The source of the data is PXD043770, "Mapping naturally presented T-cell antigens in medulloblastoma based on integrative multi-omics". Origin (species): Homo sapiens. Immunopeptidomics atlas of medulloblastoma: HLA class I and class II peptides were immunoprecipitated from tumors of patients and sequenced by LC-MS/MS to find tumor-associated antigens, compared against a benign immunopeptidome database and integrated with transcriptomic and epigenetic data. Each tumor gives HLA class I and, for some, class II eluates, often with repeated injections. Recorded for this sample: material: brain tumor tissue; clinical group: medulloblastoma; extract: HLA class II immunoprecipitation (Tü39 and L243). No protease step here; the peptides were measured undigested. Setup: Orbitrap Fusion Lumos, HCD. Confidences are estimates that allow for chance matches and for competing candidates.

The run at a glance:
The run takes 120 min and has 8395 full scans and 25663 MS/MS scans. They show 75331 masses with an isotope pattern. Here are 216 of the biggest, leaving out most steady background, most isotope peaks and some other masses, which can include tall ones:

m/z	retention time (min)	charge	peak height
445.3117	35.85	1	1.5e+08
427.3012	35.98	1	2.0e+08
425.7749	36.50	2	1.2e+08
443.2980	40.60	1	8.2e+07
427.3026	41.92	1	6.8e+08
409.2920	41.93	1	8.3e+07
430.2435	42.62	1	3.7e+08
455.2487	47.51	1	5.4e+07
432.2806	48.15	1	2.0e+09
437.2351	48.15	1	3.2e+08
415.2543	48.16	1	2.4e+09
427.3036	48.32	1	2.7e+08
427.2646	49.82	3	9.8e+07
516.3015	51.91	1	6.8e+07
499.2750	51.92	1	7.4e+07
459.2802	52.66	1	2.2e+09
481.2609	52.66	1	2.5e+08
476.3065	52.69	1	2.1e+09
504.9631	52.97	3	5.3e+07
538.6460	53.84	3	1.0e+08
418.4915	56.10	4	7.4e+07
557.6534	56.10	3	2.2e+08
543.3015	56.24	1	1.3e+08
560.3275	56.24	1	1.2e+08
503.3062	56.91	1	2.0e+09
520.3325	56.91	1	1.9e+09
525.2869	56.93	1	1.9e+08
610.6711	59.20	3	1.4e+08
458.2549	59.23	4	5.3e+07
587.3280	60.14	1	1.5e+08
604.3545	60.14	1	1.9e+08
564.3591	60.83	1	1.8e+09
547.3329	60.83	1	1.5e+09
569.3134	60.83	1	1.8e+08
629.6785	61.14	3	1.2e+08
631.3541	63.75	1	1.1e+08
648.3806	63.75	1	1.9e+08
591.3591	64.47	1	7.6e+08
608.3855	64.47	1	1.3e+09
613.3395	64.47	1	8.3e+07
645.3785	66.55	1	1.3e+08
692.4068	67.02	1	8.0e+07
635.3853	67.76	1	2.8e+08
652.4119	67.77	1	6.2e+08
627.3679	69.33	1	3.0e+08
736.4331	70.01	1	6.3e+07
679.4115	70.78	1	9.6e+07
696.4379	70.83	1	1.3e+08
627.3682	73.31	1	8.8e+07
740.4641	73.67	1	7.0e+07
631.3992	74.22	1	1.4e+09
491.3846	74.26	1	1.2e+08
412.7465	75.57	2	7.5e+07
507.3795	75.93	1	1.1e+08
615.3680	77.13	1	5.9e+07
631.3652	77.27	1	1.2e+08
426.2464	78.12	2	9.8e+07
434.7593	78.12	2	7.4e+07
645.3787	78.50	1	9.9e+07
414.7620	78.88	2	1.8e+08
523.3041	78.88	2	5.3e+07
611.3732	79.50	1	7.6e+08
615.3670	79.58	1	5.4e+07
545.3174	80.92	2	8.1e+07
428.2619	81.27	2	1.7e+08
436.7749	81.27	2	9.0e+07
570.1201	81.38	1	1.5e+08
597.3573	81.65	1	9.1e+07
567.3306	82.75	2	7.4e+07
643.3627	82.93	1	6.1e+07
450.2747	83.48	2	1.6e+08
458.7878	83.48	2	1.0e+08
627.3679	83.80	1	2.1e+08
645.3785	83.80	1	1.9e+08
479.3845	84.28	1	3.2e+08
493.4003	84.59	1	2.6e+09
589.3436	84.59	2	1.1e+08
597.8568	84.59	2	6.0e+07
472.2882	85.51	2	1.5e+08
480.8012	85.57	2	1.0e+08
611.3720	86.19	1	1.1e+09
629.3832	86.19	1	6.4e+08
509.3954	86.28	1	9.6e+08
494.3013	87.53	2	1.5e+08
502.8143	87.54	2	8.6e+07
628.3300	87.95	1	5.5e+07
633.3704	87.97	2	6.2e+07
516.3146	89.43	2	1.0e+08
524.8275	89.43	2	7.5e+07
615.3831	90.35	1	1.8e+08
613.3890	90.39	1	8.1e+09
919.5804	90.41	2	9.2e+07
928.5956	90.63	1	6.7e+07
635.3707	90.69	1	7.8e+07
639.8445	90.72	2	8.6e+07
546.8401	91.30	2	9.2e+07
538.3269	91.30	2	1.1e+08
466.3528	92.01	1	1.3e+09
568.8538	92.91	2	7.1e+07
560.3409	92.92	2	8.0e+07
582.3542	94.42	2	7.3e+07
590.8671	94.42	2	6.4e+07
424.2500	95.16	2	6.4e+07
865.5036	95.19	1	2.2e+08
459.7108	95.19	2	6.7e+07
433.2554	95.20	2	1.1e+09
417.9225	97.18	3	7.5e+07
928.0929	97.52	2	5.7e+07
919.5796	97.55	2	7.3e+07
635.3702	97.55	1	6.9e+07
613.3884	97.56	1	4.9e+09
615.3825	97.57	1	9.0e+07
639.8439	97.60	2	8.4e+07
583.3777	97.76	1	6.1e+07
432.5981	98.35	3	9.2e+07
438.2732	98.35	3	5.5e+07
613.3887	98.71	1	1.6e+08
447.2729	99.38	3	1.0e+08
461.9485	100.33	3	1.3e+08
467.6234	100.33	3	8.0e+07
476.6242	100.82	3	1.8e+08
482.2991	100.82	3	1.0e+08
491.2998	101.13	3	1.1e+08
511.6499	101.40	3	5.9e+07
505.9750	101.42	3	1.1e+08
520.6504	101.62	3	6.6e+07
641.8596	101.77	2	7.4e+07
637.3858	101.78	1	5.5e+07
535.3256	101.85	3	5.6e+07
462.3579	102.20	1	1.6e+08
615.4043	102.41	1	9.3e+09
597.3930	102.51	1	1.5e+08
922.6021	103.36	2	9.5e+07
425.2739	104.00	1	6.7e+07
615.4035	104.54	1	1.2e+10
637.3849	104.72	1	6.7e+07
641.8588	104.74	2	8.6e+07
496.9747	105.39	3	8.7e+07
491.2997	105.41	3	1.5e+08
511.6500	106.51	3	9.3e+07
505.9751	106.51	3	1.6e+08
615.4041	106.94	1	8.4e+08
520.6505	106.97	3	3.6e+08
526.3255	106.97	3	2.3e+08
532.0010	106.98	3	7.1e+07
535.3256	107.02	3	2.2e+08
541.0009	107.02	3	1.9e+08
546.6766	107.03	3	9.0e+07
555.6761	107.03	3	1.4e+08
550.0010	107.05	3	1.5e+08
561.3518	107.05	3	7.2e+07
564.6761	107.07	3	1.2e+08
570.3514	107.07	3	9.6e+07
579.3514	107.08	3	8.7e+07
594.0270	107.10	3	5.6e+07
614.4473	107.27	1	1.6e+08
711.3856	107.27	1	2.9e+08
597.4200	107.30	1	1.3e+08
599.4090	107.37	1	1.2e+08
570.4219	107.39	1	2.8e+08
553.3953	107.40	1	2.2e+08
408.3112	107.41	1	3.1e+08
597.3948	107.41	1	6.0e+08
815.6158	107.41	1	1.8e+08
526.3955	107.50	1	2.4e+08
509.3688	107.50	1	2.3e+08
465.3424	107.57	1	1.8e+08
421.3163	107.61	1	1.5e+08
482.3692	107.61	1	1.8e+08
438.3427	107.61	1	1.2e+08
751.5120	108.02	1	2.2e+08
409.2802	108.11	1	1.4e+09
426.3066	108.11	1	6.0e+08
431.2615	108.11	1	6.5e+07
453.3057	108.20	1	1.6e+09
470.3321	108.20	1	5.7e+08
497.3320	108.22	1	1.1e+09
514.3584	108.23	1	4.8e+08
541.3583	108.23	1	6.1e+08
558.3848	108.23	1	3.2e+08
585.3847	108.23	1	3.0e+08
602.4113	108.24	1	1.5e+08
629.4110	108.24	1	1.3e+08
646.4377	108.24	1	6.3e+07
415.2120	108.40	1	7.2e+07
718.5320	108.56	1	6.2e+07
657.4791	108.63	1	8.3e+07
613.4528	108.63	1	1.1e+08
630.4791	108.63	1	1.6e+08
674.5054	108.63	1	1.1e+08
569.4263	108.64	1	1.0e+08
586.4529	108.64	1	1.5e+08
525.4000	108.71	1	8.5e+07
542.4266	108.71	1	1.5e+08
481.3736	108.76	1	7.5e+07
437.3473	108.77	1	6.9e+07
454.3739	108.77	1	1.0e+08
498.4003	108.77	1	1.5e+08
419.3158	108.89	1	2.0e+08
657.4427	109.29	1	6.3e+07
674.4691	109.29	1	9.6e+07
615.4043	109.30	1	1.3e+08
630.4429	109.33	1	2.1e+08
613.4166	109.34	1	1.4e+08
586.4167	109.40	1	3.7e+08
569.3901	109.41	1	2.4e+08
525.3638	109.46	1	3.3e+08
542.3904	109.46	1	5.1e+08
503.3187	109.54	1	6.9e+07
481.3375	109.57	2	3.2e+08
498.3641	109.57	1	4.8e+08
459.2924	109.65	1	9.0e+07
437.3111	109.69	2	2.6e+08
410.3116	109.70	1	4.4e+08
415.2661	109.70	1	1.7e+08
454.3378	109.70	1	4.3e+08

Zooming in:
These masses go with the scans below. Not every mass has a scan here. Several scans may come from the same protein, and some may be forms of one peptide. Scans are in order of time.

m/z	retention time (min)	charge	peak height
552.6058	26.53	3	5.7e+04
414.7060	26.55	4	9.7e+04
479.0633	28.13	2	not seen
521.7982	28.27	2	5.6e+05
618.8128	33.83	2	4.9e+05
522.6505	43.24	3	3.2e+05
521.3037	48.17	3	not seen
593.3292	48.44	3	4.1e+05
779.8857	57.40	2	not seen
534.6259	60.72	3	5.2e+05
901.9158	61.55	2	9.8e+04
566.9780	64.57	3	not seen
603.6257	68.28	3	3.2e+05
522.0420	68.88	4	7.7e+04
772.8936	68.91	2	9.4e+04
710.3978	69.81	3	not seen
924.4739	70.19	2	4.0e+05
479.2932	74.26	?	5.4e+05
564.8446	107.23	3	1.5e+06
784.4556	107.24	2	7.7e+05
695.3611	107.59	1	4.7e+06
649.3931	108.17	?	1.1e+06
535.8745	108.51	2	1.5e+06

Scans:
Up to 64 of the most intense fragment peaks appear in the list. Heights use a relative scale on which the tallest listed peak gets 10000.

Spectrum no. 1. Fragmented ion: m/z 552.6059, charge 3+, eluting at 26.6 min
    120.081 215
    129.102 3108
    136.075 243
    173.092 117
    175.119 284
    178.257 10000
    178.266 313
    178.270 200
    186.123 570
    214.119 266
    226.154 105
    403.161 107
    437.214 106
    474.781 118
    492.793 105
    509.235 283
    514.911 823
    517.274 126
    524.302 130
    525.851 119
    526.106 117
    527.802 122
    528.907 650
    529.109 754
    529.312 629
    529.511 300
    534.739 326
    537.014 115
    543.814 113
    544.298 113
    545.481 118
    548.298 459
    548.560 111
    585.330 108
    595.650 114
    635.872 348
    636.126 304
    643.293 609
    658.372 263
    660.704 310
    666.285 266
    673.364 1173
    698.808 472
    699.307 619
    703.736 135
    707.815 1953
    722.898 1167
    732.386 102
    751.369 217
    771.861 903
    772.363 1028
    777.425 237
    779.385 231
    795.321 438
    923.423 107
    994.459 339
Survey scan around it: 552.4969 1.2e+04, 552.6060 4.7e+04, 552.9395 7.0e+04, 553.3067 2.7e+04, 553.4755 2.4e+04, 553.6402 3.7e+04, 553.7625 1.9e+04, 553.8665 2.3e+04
Annotated peaks: 707.815 -> y11 2+, 772.363 -> y12 2+ isotope, 771.861 -> y12 2+, 514.911 -> y12 3+, 699.307 -> y11-NH3 2+, 643.293 -> y10 2+, 698.808 -> y11-H2O 2+, 795.321 -> y6, 994.459 -> y8, 175.119 -> y1, 666.285 -> y5, 136.075 -> imm Y, 120.081 -> imm F, 923.423 -> y7, 437.214 -> y3
Peptide: IKEYQAKENDFDR
Estimated probability: 99%

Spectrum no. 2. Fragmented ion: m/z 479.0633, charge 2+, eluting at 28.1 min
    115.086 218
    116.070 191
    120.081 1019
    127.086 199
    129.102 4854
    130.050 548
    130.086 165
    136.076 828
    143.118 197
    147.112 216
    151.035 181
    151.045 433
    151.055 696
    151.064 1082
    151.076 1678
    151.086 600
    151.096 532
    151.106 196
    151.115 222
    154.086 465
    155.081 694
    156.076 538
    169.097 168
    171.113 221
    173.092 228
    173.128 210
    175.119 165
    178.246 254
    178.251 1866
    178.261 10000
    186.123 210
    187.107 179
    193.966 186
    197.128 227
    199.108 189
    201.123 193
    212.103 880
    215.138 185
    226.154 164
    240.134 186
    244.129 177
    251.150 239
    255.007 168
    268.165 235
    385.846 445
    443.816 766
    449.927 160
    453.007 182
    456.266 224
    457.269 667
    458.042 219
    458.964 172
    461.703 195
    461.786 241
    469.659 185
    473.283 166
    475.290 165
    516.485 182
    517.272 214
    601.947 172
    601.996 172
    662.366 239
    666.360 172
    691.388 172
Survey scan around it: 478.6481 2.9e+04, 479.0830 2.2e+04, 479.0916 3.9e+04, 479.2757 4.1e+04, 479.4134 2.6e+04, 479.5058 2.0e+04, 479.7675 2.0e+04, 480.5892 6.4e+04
Annotated peaks: no assignments
Peptide: unknown

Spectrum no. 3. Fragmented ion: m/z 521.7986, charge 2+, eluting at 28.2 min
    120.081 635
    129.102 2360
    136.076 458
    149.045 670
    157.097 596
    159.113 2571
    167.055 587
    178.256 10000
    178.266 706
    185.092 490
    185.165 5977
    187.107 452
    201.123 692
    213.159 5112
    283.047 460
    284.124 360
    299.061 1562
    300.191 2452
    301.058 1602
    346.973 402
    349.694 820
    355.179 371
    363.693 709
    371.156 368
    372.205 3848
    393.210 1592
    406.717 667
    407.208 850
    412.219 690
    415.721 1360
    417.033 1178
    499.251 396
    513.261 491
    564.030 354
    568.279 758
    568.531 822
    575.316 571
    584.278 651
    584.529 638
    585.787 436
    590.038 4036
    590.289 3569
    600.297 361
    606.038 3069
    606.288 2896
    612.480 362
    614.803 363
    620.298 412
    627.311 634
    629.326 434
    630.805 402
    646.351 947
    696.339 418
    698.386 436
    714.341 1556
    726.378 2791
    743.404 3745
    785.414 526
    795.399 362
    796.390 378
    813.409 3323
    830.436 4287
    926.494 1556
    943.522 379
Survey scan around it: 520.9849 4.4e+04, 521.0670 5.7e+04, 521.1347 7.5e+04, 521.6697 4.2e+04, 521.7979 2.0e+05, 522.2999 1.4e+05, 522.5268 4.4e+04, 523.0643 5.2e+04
Annotated peaks: no assignments
Peptide: not identified

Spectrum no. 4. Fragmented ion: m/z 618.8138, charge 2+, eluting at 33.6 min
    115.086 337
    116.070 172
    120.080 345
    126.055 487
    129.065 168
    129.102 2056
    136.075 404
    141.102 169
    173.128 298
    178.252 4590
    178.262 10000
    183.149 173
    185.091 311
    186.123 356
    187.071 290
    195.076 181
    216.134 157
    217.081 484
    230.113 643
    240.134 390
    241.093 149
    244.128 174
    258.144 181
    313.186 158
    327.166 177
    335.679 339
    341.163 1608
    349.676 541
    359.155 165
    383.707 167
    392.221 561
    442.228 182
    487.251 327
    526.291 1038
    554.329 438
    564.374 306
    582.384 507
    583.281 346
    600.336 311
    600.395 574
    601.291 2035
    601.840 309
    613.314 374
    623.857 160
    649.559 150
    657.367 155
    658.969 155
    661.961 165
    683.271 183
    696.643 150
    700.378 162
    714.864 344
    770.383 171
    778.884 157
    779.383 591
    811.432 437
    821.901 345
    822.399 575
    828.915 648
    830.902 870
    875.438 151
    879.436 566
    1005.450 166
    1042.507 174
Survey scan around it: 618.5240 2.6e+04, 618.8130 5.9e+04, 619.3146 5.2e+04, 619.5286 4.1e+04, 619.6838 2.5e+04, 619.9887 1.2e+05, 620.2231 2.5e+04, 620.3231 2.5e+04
Annotated peaks: no assignments
Peptide: no peptide assigned

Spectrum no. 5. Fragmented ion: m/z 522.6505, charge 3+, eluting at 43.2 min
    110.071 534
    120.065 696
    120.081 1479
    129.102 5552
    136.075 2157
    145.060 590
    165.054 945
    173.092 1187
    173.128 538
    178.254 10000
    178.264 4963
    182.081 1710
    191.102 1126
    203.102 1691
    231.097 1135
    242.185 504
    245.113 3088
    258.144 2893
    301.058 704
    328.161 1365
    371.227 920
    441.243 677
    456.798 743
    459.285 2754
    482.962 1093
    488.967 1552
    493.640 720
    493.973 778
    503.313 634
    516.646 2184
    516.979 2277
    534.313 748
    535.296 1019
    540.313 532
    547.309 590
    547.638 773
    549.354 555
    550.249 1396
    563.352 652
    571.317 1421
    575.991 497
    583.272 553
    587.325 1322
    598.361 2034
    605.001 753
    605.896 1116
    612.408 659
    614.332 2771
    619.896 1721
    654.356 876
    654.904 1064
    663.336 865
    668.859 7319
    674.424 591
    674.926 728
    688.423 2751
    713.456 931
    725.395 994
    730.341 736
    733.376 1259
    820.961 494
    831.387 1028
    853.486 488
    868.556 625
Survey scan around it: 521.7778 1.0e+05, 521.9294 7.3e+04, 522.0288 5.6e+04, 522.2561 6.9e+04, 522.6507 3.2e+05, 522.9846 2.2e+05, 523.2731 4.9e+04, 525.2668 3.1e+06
Annotated peaks: 258.144 -> b3, 688.423 -> b13 2+, 516.979 -> p-NH3 3+, 516.646 -> p-H2O 3+, 598.361 -> y11 2+, 619.896 -> b12 2+, 328.161 -> y3, 173.092 -> y2-H2O, 191.102 -> y2, 654.904 -> y12 2+, 725.395 -> y7, 713.456 -> b7, 371.227 -> b4, 654.356 -> y6, 493.973 -> y14 3+ isotope, 534.313 -> y10 2+, 456.798 -> b9 2+, 493.640 -> y14 3+, 120.065 -> y1, 441.243 -> y4, 612.408 -> b6, 563.352 -> b11 2+, 145.060 -> b2, 110.071 -> imm H, 540.313 -> y5, 853.486 -> y8
Peptide: SGLLKLTKANVIHAT
Estimated probability: 99%

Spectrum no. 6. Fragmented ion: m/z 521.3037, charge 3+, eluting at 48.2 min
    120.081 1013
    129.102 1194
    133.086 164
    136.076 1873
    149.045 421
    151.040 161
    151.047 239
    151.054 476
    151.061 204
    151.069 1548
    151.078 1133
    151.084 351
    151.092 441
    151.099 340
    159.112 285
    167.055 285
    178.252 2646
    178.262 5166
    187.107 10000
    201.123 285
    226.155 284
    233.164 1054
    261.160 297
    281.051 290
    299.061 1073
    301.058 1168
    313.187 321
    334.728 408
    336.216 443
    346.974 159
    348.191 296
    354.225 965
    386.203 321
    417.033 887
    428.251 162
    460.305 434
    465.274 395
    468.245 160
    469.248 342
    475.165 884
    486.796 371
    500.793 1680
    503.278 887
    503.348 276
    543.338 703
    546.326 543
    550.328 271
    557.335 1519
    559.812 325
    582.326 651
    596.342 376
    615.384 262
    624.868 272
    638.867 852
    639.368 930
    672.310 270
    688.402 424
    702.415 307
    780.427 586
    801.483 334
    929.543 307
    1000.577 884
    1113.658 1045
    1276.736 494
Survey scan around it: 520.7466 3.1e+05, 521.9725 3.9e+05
Annotated peaks: 187.107 -> y2, 136.076 -> imm Y, 500.793 -> b10 2+, 557.335 -> b11 2+, 129.102 -> b2 2+, 1113.658 -> b11, 639.368 -> b12 2+ isotope, 1000.577 -> b10, 638.867 -> b12 2+, 1276.736 -> b12, 688.402 -> b13 2+, 465.274 -> b9 2+, 801.483 -> b8, 386.203 -> internal SVQA, 313.187 -> internal QAI, 929.543 -> b9, 702.415 -> b7, 348.191 -> internal AIY, 201.123 -> internal SI, 615.384 -> b6
Peptide: KKGSITSVQAIYVPA
Estimated probability: 99%

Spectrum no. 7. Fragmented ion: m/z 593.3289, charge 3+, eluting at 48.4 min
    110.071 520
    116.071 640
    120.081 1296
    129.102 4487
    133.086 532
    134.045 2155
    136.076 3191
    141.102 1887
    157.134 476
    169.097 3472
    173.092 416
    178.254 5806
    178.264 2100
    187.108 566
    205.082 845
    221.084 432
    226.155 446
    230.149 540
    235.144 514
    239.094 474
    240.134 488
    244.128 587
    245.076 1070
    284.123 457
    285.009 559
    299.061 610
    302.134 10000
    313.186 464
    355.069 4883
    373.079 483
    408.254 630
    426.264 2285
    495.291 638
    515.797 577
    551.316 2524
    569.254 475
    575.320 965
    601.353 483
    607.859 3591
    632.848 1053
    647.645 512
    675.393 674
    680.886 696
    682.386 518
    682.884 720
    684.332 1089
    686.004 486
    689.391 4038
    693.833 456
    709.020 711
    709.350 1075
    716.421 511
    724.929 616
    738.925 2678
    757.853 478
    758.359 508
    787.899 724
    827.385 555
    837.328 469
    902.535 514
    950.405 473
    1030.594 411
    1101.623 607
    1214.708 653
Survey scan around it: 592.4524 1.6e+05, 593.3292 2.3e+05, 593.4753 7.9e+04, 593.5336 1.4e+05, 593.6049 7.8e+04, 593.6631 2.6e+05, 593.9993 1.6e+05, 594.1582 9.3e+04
Annotated peaks: 302.134 -> y3, 689.391 -> b13 2+, 607.859 -> b12 2+, 169.097 -> internal PA, 136.076 -> imm Y, 738.925 -> b14 2+, 551.316 -> b11 2+, 134.045 -> y1, 141.102 -> internal PA-CO, 205.082 -> y2, 1214.708 -> b12, 1101.623 -> b11, 515.797 -> b10 2+, 187.108 -> internal SV, 230.149 -> b2, 902.535 -> b9, 313.186 -> internal QAI, 284.123 -> y3-H2O, 1030.594 -> b10
Peptide: TKKGSITSVQAIYVPAD
Estimated probability: 99%

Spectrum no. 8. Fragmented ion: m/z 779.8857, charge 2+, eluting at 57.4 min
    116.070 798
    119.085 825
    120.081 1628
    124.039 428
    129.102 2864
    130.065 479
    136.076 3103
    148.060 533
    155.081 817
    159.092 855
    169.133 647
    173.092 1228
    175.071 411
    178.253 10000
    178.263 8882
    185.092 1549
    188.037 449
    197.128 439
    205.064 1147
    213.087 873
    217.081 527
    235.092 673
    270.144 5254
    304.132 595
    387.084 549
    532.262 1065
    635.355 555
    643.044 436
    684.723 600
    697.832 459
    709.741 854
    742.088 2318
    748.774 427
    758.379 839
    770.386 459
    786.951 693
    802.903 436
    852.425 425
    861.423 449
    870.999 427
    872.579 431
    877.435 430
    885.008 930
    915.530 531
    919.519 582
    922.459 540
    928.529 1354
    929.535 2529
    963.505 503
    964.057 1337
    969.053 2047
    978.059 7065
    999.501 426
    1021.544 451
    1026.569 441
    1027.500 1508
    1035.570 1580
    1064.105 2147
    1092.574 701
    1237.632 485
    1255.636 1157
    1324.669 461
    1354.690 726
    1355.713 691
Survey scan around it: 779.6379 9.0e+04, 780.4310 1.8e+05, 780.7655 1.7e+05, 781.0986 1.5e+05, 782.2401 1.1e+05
Annotated peaks: 136.076 -> imm Y, 120.081 -> imm F, 1027.500 -> b9, 1255.636 -> y11, 205.064 -> b2, 532.262 -> y5, 1354.690 -> y12, 1092.574 -> y10, 235.092 -> y2, 304.132 -> b3, 922.459 -> y8, 148.060 -> y1, 217.081 -> y2-H2O, 963.505 -> b9-CH4SO, 1237.632 -> b11, 1324.669 -> b12, 697.832 -> b13-NH3 2+, 1021.544 -> y9, 999.501 -> a9
Peptide: GM(ox)VYAVRSFPLSSE
Estimated probability: 99%

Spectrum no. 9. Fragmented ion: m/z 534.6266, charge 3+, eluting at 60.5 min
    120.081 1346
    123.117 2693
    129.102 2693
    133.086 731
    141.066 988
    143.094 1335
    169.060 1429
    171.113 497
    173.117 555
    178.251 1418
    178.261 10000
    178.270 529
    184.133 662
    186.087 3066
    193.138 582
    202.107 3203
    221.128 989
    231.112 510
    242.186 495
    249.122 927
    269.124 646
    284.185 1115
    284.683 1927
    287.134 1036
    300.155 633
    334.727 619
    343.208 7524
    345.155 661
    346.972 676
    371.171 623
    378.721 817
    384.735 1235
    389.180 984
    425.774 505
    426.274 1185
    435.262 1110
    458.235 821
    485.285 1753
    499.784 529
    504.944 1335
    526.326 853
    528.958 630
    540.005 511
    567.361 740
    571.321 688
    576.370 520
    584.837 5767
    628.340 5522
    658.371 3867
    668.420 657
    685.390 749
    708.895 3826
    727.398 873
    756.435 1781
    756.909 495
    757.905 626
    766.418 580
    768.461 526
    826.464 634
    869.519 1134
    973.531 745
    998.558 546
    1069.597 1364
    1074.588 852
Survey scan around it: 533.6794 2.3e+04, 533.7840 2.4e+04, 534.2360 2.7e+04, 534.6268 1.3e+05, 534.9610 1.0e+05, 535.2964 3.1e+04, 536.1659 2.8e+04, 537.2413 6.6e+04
Annotated peaks: 343.208 -> y3, 584.837 -> y11 2+, 628.340 -> y6, 658.371 -> y12 2+, 708.895 -> y13 2+, 186.087 -> b2, 756.435 -> y7, 169.060 -> b2-NH3, 1069.597 -> y10, 120.081 -> imm F, 869.519 -> y8, 435.262 -> y8 2+, 287.134 -> b3, 221.128 -> internal TF-CO, 249.122 -> internal TF, 458.235 -> y4, 378.721 -> y7 2+, 571.321 -> y5, 269.124 -> b3-H2O, 300.155 -> internal VAE, 998.558 -> y9, 499.784 -> y9 2+, 231.112 -> internal TF-H2O, 171.113 -> internal VA, 242.186 -> internal LK, 756.909 -> y14-H2O 2+
Peptide: ANTFVAELKGLDPAR
Estimated probability: 99%

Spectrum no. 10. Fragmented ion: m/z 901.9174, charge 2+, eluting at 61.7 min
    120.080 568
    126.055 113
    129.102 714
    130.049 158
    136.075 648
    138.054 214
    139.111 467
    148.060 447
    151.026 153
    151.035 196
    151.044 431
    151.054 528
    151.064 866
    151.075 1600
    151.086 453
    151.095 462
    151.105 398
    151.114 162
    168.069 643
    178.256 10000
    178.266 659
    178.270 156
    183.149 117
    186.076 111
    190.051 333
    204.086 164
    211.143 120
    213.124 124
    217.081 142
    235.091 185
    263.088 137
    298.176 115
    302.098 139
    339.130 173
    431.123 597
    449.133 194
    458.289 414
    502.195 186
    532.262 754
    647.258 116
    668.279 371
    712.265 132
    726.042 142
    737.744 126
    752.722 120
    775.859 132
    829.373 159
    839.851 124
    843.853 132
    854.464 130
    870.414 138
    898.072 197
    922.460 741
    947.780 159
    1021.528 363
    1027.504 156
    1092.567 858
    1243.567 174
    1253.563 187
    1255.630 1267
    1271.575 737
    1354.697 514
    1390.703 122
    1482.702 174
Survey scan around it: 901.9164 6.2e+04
Against scan 8, the neutral mass is about 244.06 Da heavier. The peaks in common include that scan's y1, y2, y5, y8, y9, y10, y11 and y12. Moved by the same mass: scan 8's b2 to 449.133 (b4 here), b9 to 1271.575 (b11 here).
Annotated peaks: 1255.630 -> y11, 1092.567 -> y10, 532.262 -> y5, 922.460 -> y8, 1271.575 -> b11, 136.075 -> imm Y, 431.123 -> b4-H2O, 120.080 -> imm F, 1354.697 -> y12, 148.060 -> y1, 1021.528 -> y9, 449.133 -> b4, 1253.563 -> b11-H2O, 235.091 -> y2, 1243.567 -> a11, 130.049 -> y1-H2O, 217.081 -> a2, 302.098 -> b3, 298.176 -> internal PLS
Peptide: EDGM(ox)VYAVRSFPLSSE
Estimated probability: 99%

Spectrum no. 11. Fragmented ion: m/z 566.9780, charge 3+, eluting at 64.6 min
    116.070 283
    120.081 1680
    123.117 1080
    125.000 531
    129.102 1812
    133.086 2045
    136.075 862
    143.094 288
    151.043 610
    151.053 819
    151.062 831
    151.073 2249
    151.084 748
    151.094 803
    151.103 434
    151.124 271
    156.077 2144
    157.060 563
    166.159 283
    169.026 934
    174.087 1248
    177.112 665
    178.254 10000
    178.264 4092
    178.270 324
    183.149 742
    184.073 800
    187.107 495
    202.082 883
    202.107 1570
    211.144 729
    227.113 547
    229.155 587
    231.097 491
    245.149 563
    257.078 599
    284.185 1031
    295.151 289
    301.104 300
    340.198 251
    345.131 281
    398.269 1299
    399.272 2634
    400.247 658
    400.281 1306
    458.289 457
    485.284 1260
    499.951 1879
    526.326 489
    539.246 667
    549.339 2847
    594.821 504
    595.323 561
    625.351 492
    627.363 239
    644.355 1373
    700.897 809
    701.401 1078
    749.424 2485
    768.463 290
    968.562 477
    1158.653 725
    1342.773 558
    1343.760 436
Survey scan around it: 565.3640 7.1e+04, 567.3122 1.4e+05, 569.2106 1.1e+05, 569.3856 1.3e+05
Annotated peaks: 749.424 -> y13 2+, 156.077 -> y1, 499.951 -> y13 3+, 644.355 -> y11 2+, 174.087 -> a2, 701.401 -> y12 2+ isotope, 202.082 -> b2, 136.075 -> imm Y, 700.897 -> y12 2+, 184.073 -> b2-H2O, 595.323 -> y10 2+ isotope, 227.113 -> y2, 594.821 -> y10 2+, 340.198 -> y3
Peptide: NSPLVSRLTLYDIAH
Estimated probability: 99%

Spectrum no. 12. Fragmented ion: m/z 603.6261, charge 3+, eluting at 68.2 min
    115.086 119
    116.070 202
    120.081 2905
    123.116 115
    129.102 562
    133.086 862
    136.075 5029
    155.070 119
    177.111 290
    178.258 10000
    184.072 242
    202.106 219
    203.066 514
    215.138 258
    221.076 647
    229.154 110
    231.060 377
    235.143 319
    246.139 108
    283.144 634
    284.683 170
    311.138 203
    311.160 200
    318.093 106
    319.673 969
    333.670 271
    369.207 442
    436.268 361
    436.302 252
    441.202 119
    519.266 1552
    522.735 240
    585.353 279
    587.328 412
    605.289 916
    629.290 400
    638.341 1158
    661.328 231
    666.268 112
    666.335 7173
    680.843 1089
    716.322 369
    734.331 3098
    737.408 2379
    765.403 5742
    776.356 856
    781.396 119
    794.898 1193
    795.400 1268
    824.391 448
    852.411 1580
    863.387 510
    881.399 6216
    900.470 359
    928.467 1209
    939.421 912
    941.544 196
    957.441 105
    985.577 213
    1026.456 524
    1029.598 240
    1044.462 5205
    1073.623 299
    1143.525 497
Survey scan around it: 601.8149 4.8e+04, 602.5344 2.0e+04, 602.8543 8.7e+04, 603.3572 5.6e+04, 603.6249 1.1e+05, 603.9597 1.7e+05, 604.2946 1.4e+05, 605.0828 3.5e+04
Annotated peaks: 666.335 -> b6, 881.399 -> y7, 765.403 -> b7, 1044.462 -> y8, 136.075 -> imm Y, 734.331 -> y6, 120.081 -> imm F, 737.408 -> a7, 852.411 -> b14 2+, 519.266 -> b5, 795.400 -> b13 2+ isotope, 928.467 -> b8, 794.898 -> b13 2+, 638.341 -> a6, 680.843 -> b11 2+, 605.289 -> y5, 221.076 -> y2, 283.144 -> internal YF-CO, 1026.456 -> y8-H2O, 203.066 -> y2-H2O, 863.387 -> y7-H2O, 1143.525 -> y9, 231.060 -> internal DD, 716.322 -> y6-H2O, 900.470 -> a8, 333.670 -> b6 2+, 522.735 -> y8 2+, 311.138 -> internal YF, 441.202 -> y7 2+, 318.093 -> y3-H2O
Peptide: SRGFAFVYFERIDDS
Estimated probability: 99%

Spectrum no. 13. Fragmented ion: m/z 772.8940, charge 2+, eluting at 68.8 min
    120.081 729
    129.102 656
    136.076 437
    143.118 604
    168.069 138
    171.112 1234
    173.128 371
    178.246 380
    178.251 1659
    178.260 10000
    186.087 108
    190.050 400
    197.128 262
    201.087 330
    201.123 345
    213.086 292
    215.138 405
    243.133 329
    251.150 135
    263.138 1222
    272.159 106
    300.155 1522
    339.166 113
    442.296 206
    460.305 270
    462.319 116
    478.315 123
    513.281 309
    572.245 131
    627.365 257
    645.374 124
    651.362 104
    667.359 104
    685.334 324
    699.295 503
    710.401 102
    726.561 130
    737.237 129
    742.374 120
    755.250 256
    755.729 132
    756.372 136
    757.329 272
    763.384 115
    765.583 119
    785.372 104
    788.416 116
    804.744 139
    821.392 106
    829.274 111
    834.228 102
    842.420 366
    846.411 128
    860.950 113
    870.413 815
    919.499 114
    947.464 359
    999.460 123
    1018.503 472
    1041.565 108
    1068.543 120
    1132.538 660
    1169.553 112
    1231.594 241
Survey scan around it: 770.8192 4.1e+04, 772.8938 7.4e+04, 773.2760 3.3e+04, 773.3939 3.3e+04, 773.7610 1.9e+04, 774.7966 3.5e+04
Annotated peaks: 300.155 -> b3, 171.112 -> b2, 263.138 -> y2, 120.081 -> imm F, 1132.538 -> y10, 143.118 -> a2, 1018.503 -> y9, 947.464 -> y8, 513.281 -> y4, 1068.543 -> y10-CH4SO, 1169.553 -> b11, 272.159 -> a3
Peptide: VAEINATM(ox)SVHLPF
Estimated probability: 99%

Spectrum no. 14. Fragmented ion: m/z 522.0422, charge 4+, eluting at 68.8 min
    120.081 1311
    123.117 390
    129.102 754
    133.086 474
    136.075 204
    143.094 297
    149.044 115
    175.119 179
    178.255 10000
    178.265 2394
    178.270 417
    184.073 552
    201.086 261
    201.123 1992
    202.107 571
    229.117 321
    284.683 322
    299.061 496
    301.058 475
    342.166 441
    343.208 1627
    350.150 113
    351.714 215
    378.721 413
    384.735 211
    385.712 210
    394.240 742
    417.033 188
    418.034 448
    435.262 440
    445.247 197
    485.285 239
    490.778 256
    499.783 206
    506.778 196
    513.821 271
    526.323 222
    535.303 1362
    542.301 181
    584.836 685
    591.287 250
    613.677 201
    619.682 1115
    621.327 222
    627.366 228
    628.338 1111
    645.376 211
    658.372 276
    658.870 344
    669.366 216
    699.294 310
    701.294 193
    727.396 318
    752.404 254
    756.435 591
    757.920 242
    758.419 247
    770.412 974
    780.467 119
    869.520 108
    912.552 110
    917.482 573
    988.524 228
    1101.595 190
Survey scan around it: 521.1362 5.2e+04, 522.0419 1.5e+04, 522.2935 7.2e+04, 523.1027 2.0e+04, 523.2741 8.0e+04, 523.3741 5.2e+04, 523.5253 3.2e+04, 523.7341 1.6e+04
Compared with scan 9, the neutral mass is about 483.28 Da heavier. The peaks in common include that scan's y6, y7, y7 2+, y8, y8 2+, y9 2+, y11 2+ and y12 2+. Moved by the same mass: scan 9's b2 to 669.366 (b6 here), b3 to 770.412 (b7 here).
Annotated peaks: 201.123 -> a2, 343.208 -> y3, 535.303 -> y10 2+, 120.081 -> imm F, 619.682 -> y17 3+, 628.338 -> y6, 770.412 -> b7, 584.836 -> y11 2+, 756.435 -> y7, 917.482 -> b8, 435.262 -> y8 2+, 378.721 -> y7 2+, 658.870 -> y12 2+ isotope, 229.117 -> b2, 658.372 -> y12 2+, 490.778 -> y9-H2O 2+, 752.404 -> b7-H2O, 758.419 -> b14 2+ isotope, 757.920 -> b14 2+, 669.366 -> b6, 385.712 -> b7 2+, 499.783 -> y9 2+, 175.119 -> y1, 869.520 -> y8
Peptide: DIVRANTFVAELKGLDPAR
Estimated probability: 99%

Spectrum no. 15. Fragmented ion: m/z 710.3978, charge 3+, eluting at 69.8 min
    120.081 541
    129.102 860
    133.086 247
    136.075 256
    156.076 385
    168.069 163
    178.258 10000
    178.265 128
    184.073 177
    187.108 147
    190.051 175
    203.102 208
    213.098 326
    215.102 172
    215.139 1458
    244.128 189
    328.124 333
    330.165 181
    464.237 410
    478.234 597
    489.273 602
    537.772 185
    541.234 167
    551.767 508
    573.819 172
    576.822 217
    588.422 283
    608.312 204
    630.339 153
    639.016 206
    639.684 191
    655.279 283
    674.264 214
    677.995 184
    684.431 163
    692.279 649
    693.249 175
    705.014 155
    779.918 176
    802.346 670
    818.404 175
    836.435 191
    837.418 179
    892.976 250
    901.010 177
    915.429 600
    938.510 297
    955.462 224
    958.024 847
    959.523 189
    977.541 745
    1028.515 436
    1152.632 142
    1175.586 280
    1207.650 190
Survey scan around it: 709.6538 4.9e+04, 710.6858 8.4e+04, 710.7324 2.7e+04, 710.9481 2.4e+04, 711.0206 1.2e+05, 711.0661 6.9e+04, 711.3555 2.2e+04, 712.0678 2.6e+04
Annotated peaks: 215.139 -> y2, 958.024 -> b16 2+, 977.541 -> b8, 489.273 -> b8 2+, 136.075 -> imm Y, 576.822 -> y10 2+, 959.523 -> b8-H2O, 330.165 -> y3, 779.918 -> b13 2+, 684.431 -> y6, 630.339 -> b11 2+, 1152.632 -> y10
Peptide: IRYTKLSDPANWLKIDPV
Estimated probability: 90%
Another precursor seems to contribute: VDDKVNFHFILFNNVDGH, 3+, precursor 710.69. Ions: 156.076 -> y1, 213.098 -> y2, 215.102 -> b2, 328.124 -> y3, 541.234 -> y5, 655.279 -> y6, 802.346 -> y7, 818.404 -> b7, 915.429 -> y8, 955.462 -> b8, 1028.515 -> y9, 1175.586 -> y10

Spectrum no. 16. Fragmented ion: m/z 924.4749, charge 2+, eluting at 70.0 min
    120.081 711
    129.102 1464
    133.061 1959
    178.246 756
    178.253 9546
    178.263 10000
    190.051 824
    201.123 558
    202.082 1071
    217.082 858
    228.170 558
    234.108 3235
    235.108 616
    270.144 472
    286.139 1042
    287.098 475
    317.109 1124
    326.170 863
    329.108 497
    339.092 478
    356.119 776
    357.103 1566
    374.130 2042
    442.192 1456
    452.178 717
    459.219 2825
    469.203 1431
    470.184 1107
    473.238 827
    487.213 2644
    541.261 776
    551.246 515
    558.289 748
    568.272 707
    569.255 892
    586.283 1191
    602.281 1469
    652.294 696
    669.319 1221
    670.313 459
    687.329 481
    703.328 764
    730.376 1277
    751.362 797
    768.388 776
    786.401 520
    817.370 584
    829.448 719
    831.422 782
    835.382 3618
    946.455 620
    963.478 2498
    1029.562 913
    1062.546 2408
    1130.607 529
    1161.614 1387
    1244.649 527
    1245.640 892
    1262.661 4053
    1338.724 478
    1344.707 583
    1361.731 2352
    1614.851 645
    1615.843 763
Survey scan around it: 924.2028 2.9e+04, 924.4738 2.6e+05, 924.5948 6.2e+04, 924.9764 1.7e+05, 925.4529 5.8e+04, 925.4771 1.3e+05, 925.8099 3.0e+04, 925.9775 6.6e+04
Annotated peaks: 1262.661 -> y11, 835.382 -> y7, 234.108 -> y2, 459.219 -> a5, 487.213 -> b5, 963.478 -> y8, 1062.546 -> y9, 1361.731 -> y12, 374.130 -> b4, 133.061 -> y1, 357.103 -> b4-NH3, 602.281 -> internal PIDFE, 469.203 -> b5-H2O, 1161.614 -> y10, 669.319 -> b7-H2O, 586.283 -> b6, 317.109 -> b3, 470.184 -> b5-NH3, 202.082 -> b2, 286.139 -> internal DGL, 569.255 -> b6-NH3, 1245.640 -> y11-NH3, 326.170 -> internal PID, 217.082 -> y2-NH3, 473.238 -> y8-H2O 2+, 768.388 -> b8-H2O, 356.119 -> b4-H2O, 703.328 -> internal PIDFET, 558.289 -> a6, 120.081 -> imm F, 568.272 -> b6-H2O, 946.455 -> y8-NH3, 817.370 -> y7-H2O, 1344.707 -> y12-NH3, 201.123 -> internal VT, 228.170 -> internal VK, 1244.649 -> y11-H2O, 786.401 -> b8, 687.329 -> b7, 1338.724 -> b13, 287.098 -> internal NDG
Peptide: SNDGLVTVVKPIDFETN
Estimated probability: 99%

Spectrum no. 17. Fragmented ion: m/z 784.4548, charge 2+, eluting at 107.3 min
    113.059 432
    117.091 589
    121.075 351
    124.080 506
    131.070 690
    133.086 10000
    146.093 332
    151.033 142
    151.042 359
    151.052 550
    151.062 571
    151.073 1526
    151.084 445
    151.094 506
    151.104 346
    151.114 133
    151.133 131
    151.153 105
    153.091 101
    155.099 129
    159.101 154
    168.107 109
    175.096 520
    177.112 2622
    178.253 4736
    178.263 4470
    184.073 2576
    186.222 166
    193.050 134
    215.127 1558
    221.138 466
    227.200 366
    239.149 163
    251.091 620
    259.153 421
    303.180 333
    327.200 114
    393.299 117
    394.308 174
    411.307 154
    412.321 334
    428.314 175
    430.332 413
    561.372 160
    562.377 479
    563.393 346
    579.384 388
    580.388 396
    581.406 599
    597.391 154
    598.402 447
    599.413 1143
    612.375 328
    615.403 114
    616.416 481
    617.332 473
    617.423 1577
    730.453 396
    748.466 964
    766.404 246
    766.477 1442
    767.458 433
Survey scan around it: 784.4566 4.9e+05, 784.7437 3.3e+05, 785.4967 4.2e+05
Annotated peaks: no assignments
Peptide: no peptide assigned

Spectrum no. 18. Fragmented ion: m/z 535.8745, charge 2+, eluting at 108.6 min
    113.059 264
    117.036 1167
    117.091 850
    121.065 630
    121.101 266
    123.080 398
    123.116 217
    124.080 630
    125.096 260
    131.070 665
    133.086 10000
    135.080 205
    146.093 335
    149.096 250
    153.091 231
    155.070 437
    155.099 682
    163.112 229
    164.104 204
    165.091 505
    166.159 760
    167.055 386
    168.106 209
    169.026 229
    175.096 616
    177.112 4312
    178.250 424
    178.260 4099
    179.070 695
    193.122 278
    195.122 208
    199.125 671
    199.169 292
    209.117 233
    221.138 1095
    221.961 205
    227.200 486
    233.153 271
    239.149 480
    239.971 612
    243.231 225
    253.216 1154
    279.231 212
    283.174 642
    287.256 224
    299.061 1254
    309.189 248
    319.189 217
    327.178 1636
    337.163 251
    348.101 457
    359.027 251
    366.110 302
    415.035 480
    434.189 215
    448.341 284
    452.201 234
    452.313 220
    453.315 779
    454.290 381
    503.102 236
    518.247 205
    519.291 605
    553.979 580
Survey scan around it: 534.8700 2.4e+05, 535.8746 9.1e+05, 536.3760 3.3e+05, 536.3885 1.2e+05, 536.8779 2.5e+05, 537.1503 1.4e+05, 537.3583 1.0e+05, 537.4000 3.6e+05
Annotated peaks: no assignments
Peptide: no peptide assigned

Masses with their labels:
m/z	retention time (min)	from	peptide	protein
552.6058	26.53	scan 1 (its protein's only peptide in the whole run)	IKEYQAKENDFDR	COPE (rests on one peptide)
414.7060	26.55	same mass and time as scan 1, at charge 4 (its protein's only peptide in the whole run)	IKEYQAKENDFDR	COPE (rests on one peptide)
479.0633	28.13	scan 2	not assigned	-
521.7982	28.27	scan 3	not assigned	-
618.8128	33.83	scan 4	not assigned	-
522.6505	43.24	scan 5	SGLLKLTKANVIHAT	PCYOX1L
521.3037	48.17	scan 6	KKGSITSVQAIYVPA	ATP5F1B
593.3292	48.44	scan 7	TKKGSITSVQAIYVPAD	ATP5F1B
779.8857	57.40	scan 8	GM(ox)VYAVRSFPLSSE	CDH2
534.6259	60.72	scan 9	ANTFVAELKGLDPAR	MDH2
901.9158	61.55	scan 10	EDGM(ox)VYAVRSFPLSSE	CDH2
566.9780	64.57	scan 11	NSPLVSRLTLYDIAH	MDH2
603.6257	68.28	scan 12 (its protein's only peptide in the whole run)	SRGFAFVYFERIDDS	TRA2A (rests on one peptide)
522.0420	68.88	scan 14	DIVRANTFVAELKGLDPAR	MDH2
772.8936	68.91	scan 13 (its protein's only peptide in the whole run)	VAEINATM(ox)SVHLPF	SEPTIN11 (rests on one peptide)
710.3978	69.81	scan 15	IRYTKLSDPANWLKIDPV	CDH2
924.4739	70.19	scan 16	SNDGLVTVVKPIDFETN	CDH2
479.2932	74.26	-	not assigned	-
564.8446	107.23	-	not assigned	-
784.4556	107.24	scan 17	not assigned	-
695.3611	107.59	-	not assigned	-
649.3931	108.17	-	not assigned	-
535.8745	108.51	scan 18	not assigned	-

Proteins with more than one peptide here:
- Scans 6 and 7: 2 peptides of ATP synthase F(1) complex subunit beta, mitochondrial (ATP5F1B, P06576). These scans cover residues 349-365 of its 529 residues.
- Scans 8, 10, 15 and 16: 4 peptides of Cadherin-2 (CDH2, P19022). These scans cover residues 83-98, 439-455 and 532-549 of its 906 residues.
- Scans 9, 11 and 14: 3 peptides of Malate dehydrogenase, mitochondrial (MDH2, P40926). These scans cover residues 46-60 and 173-191 of its 338 residues.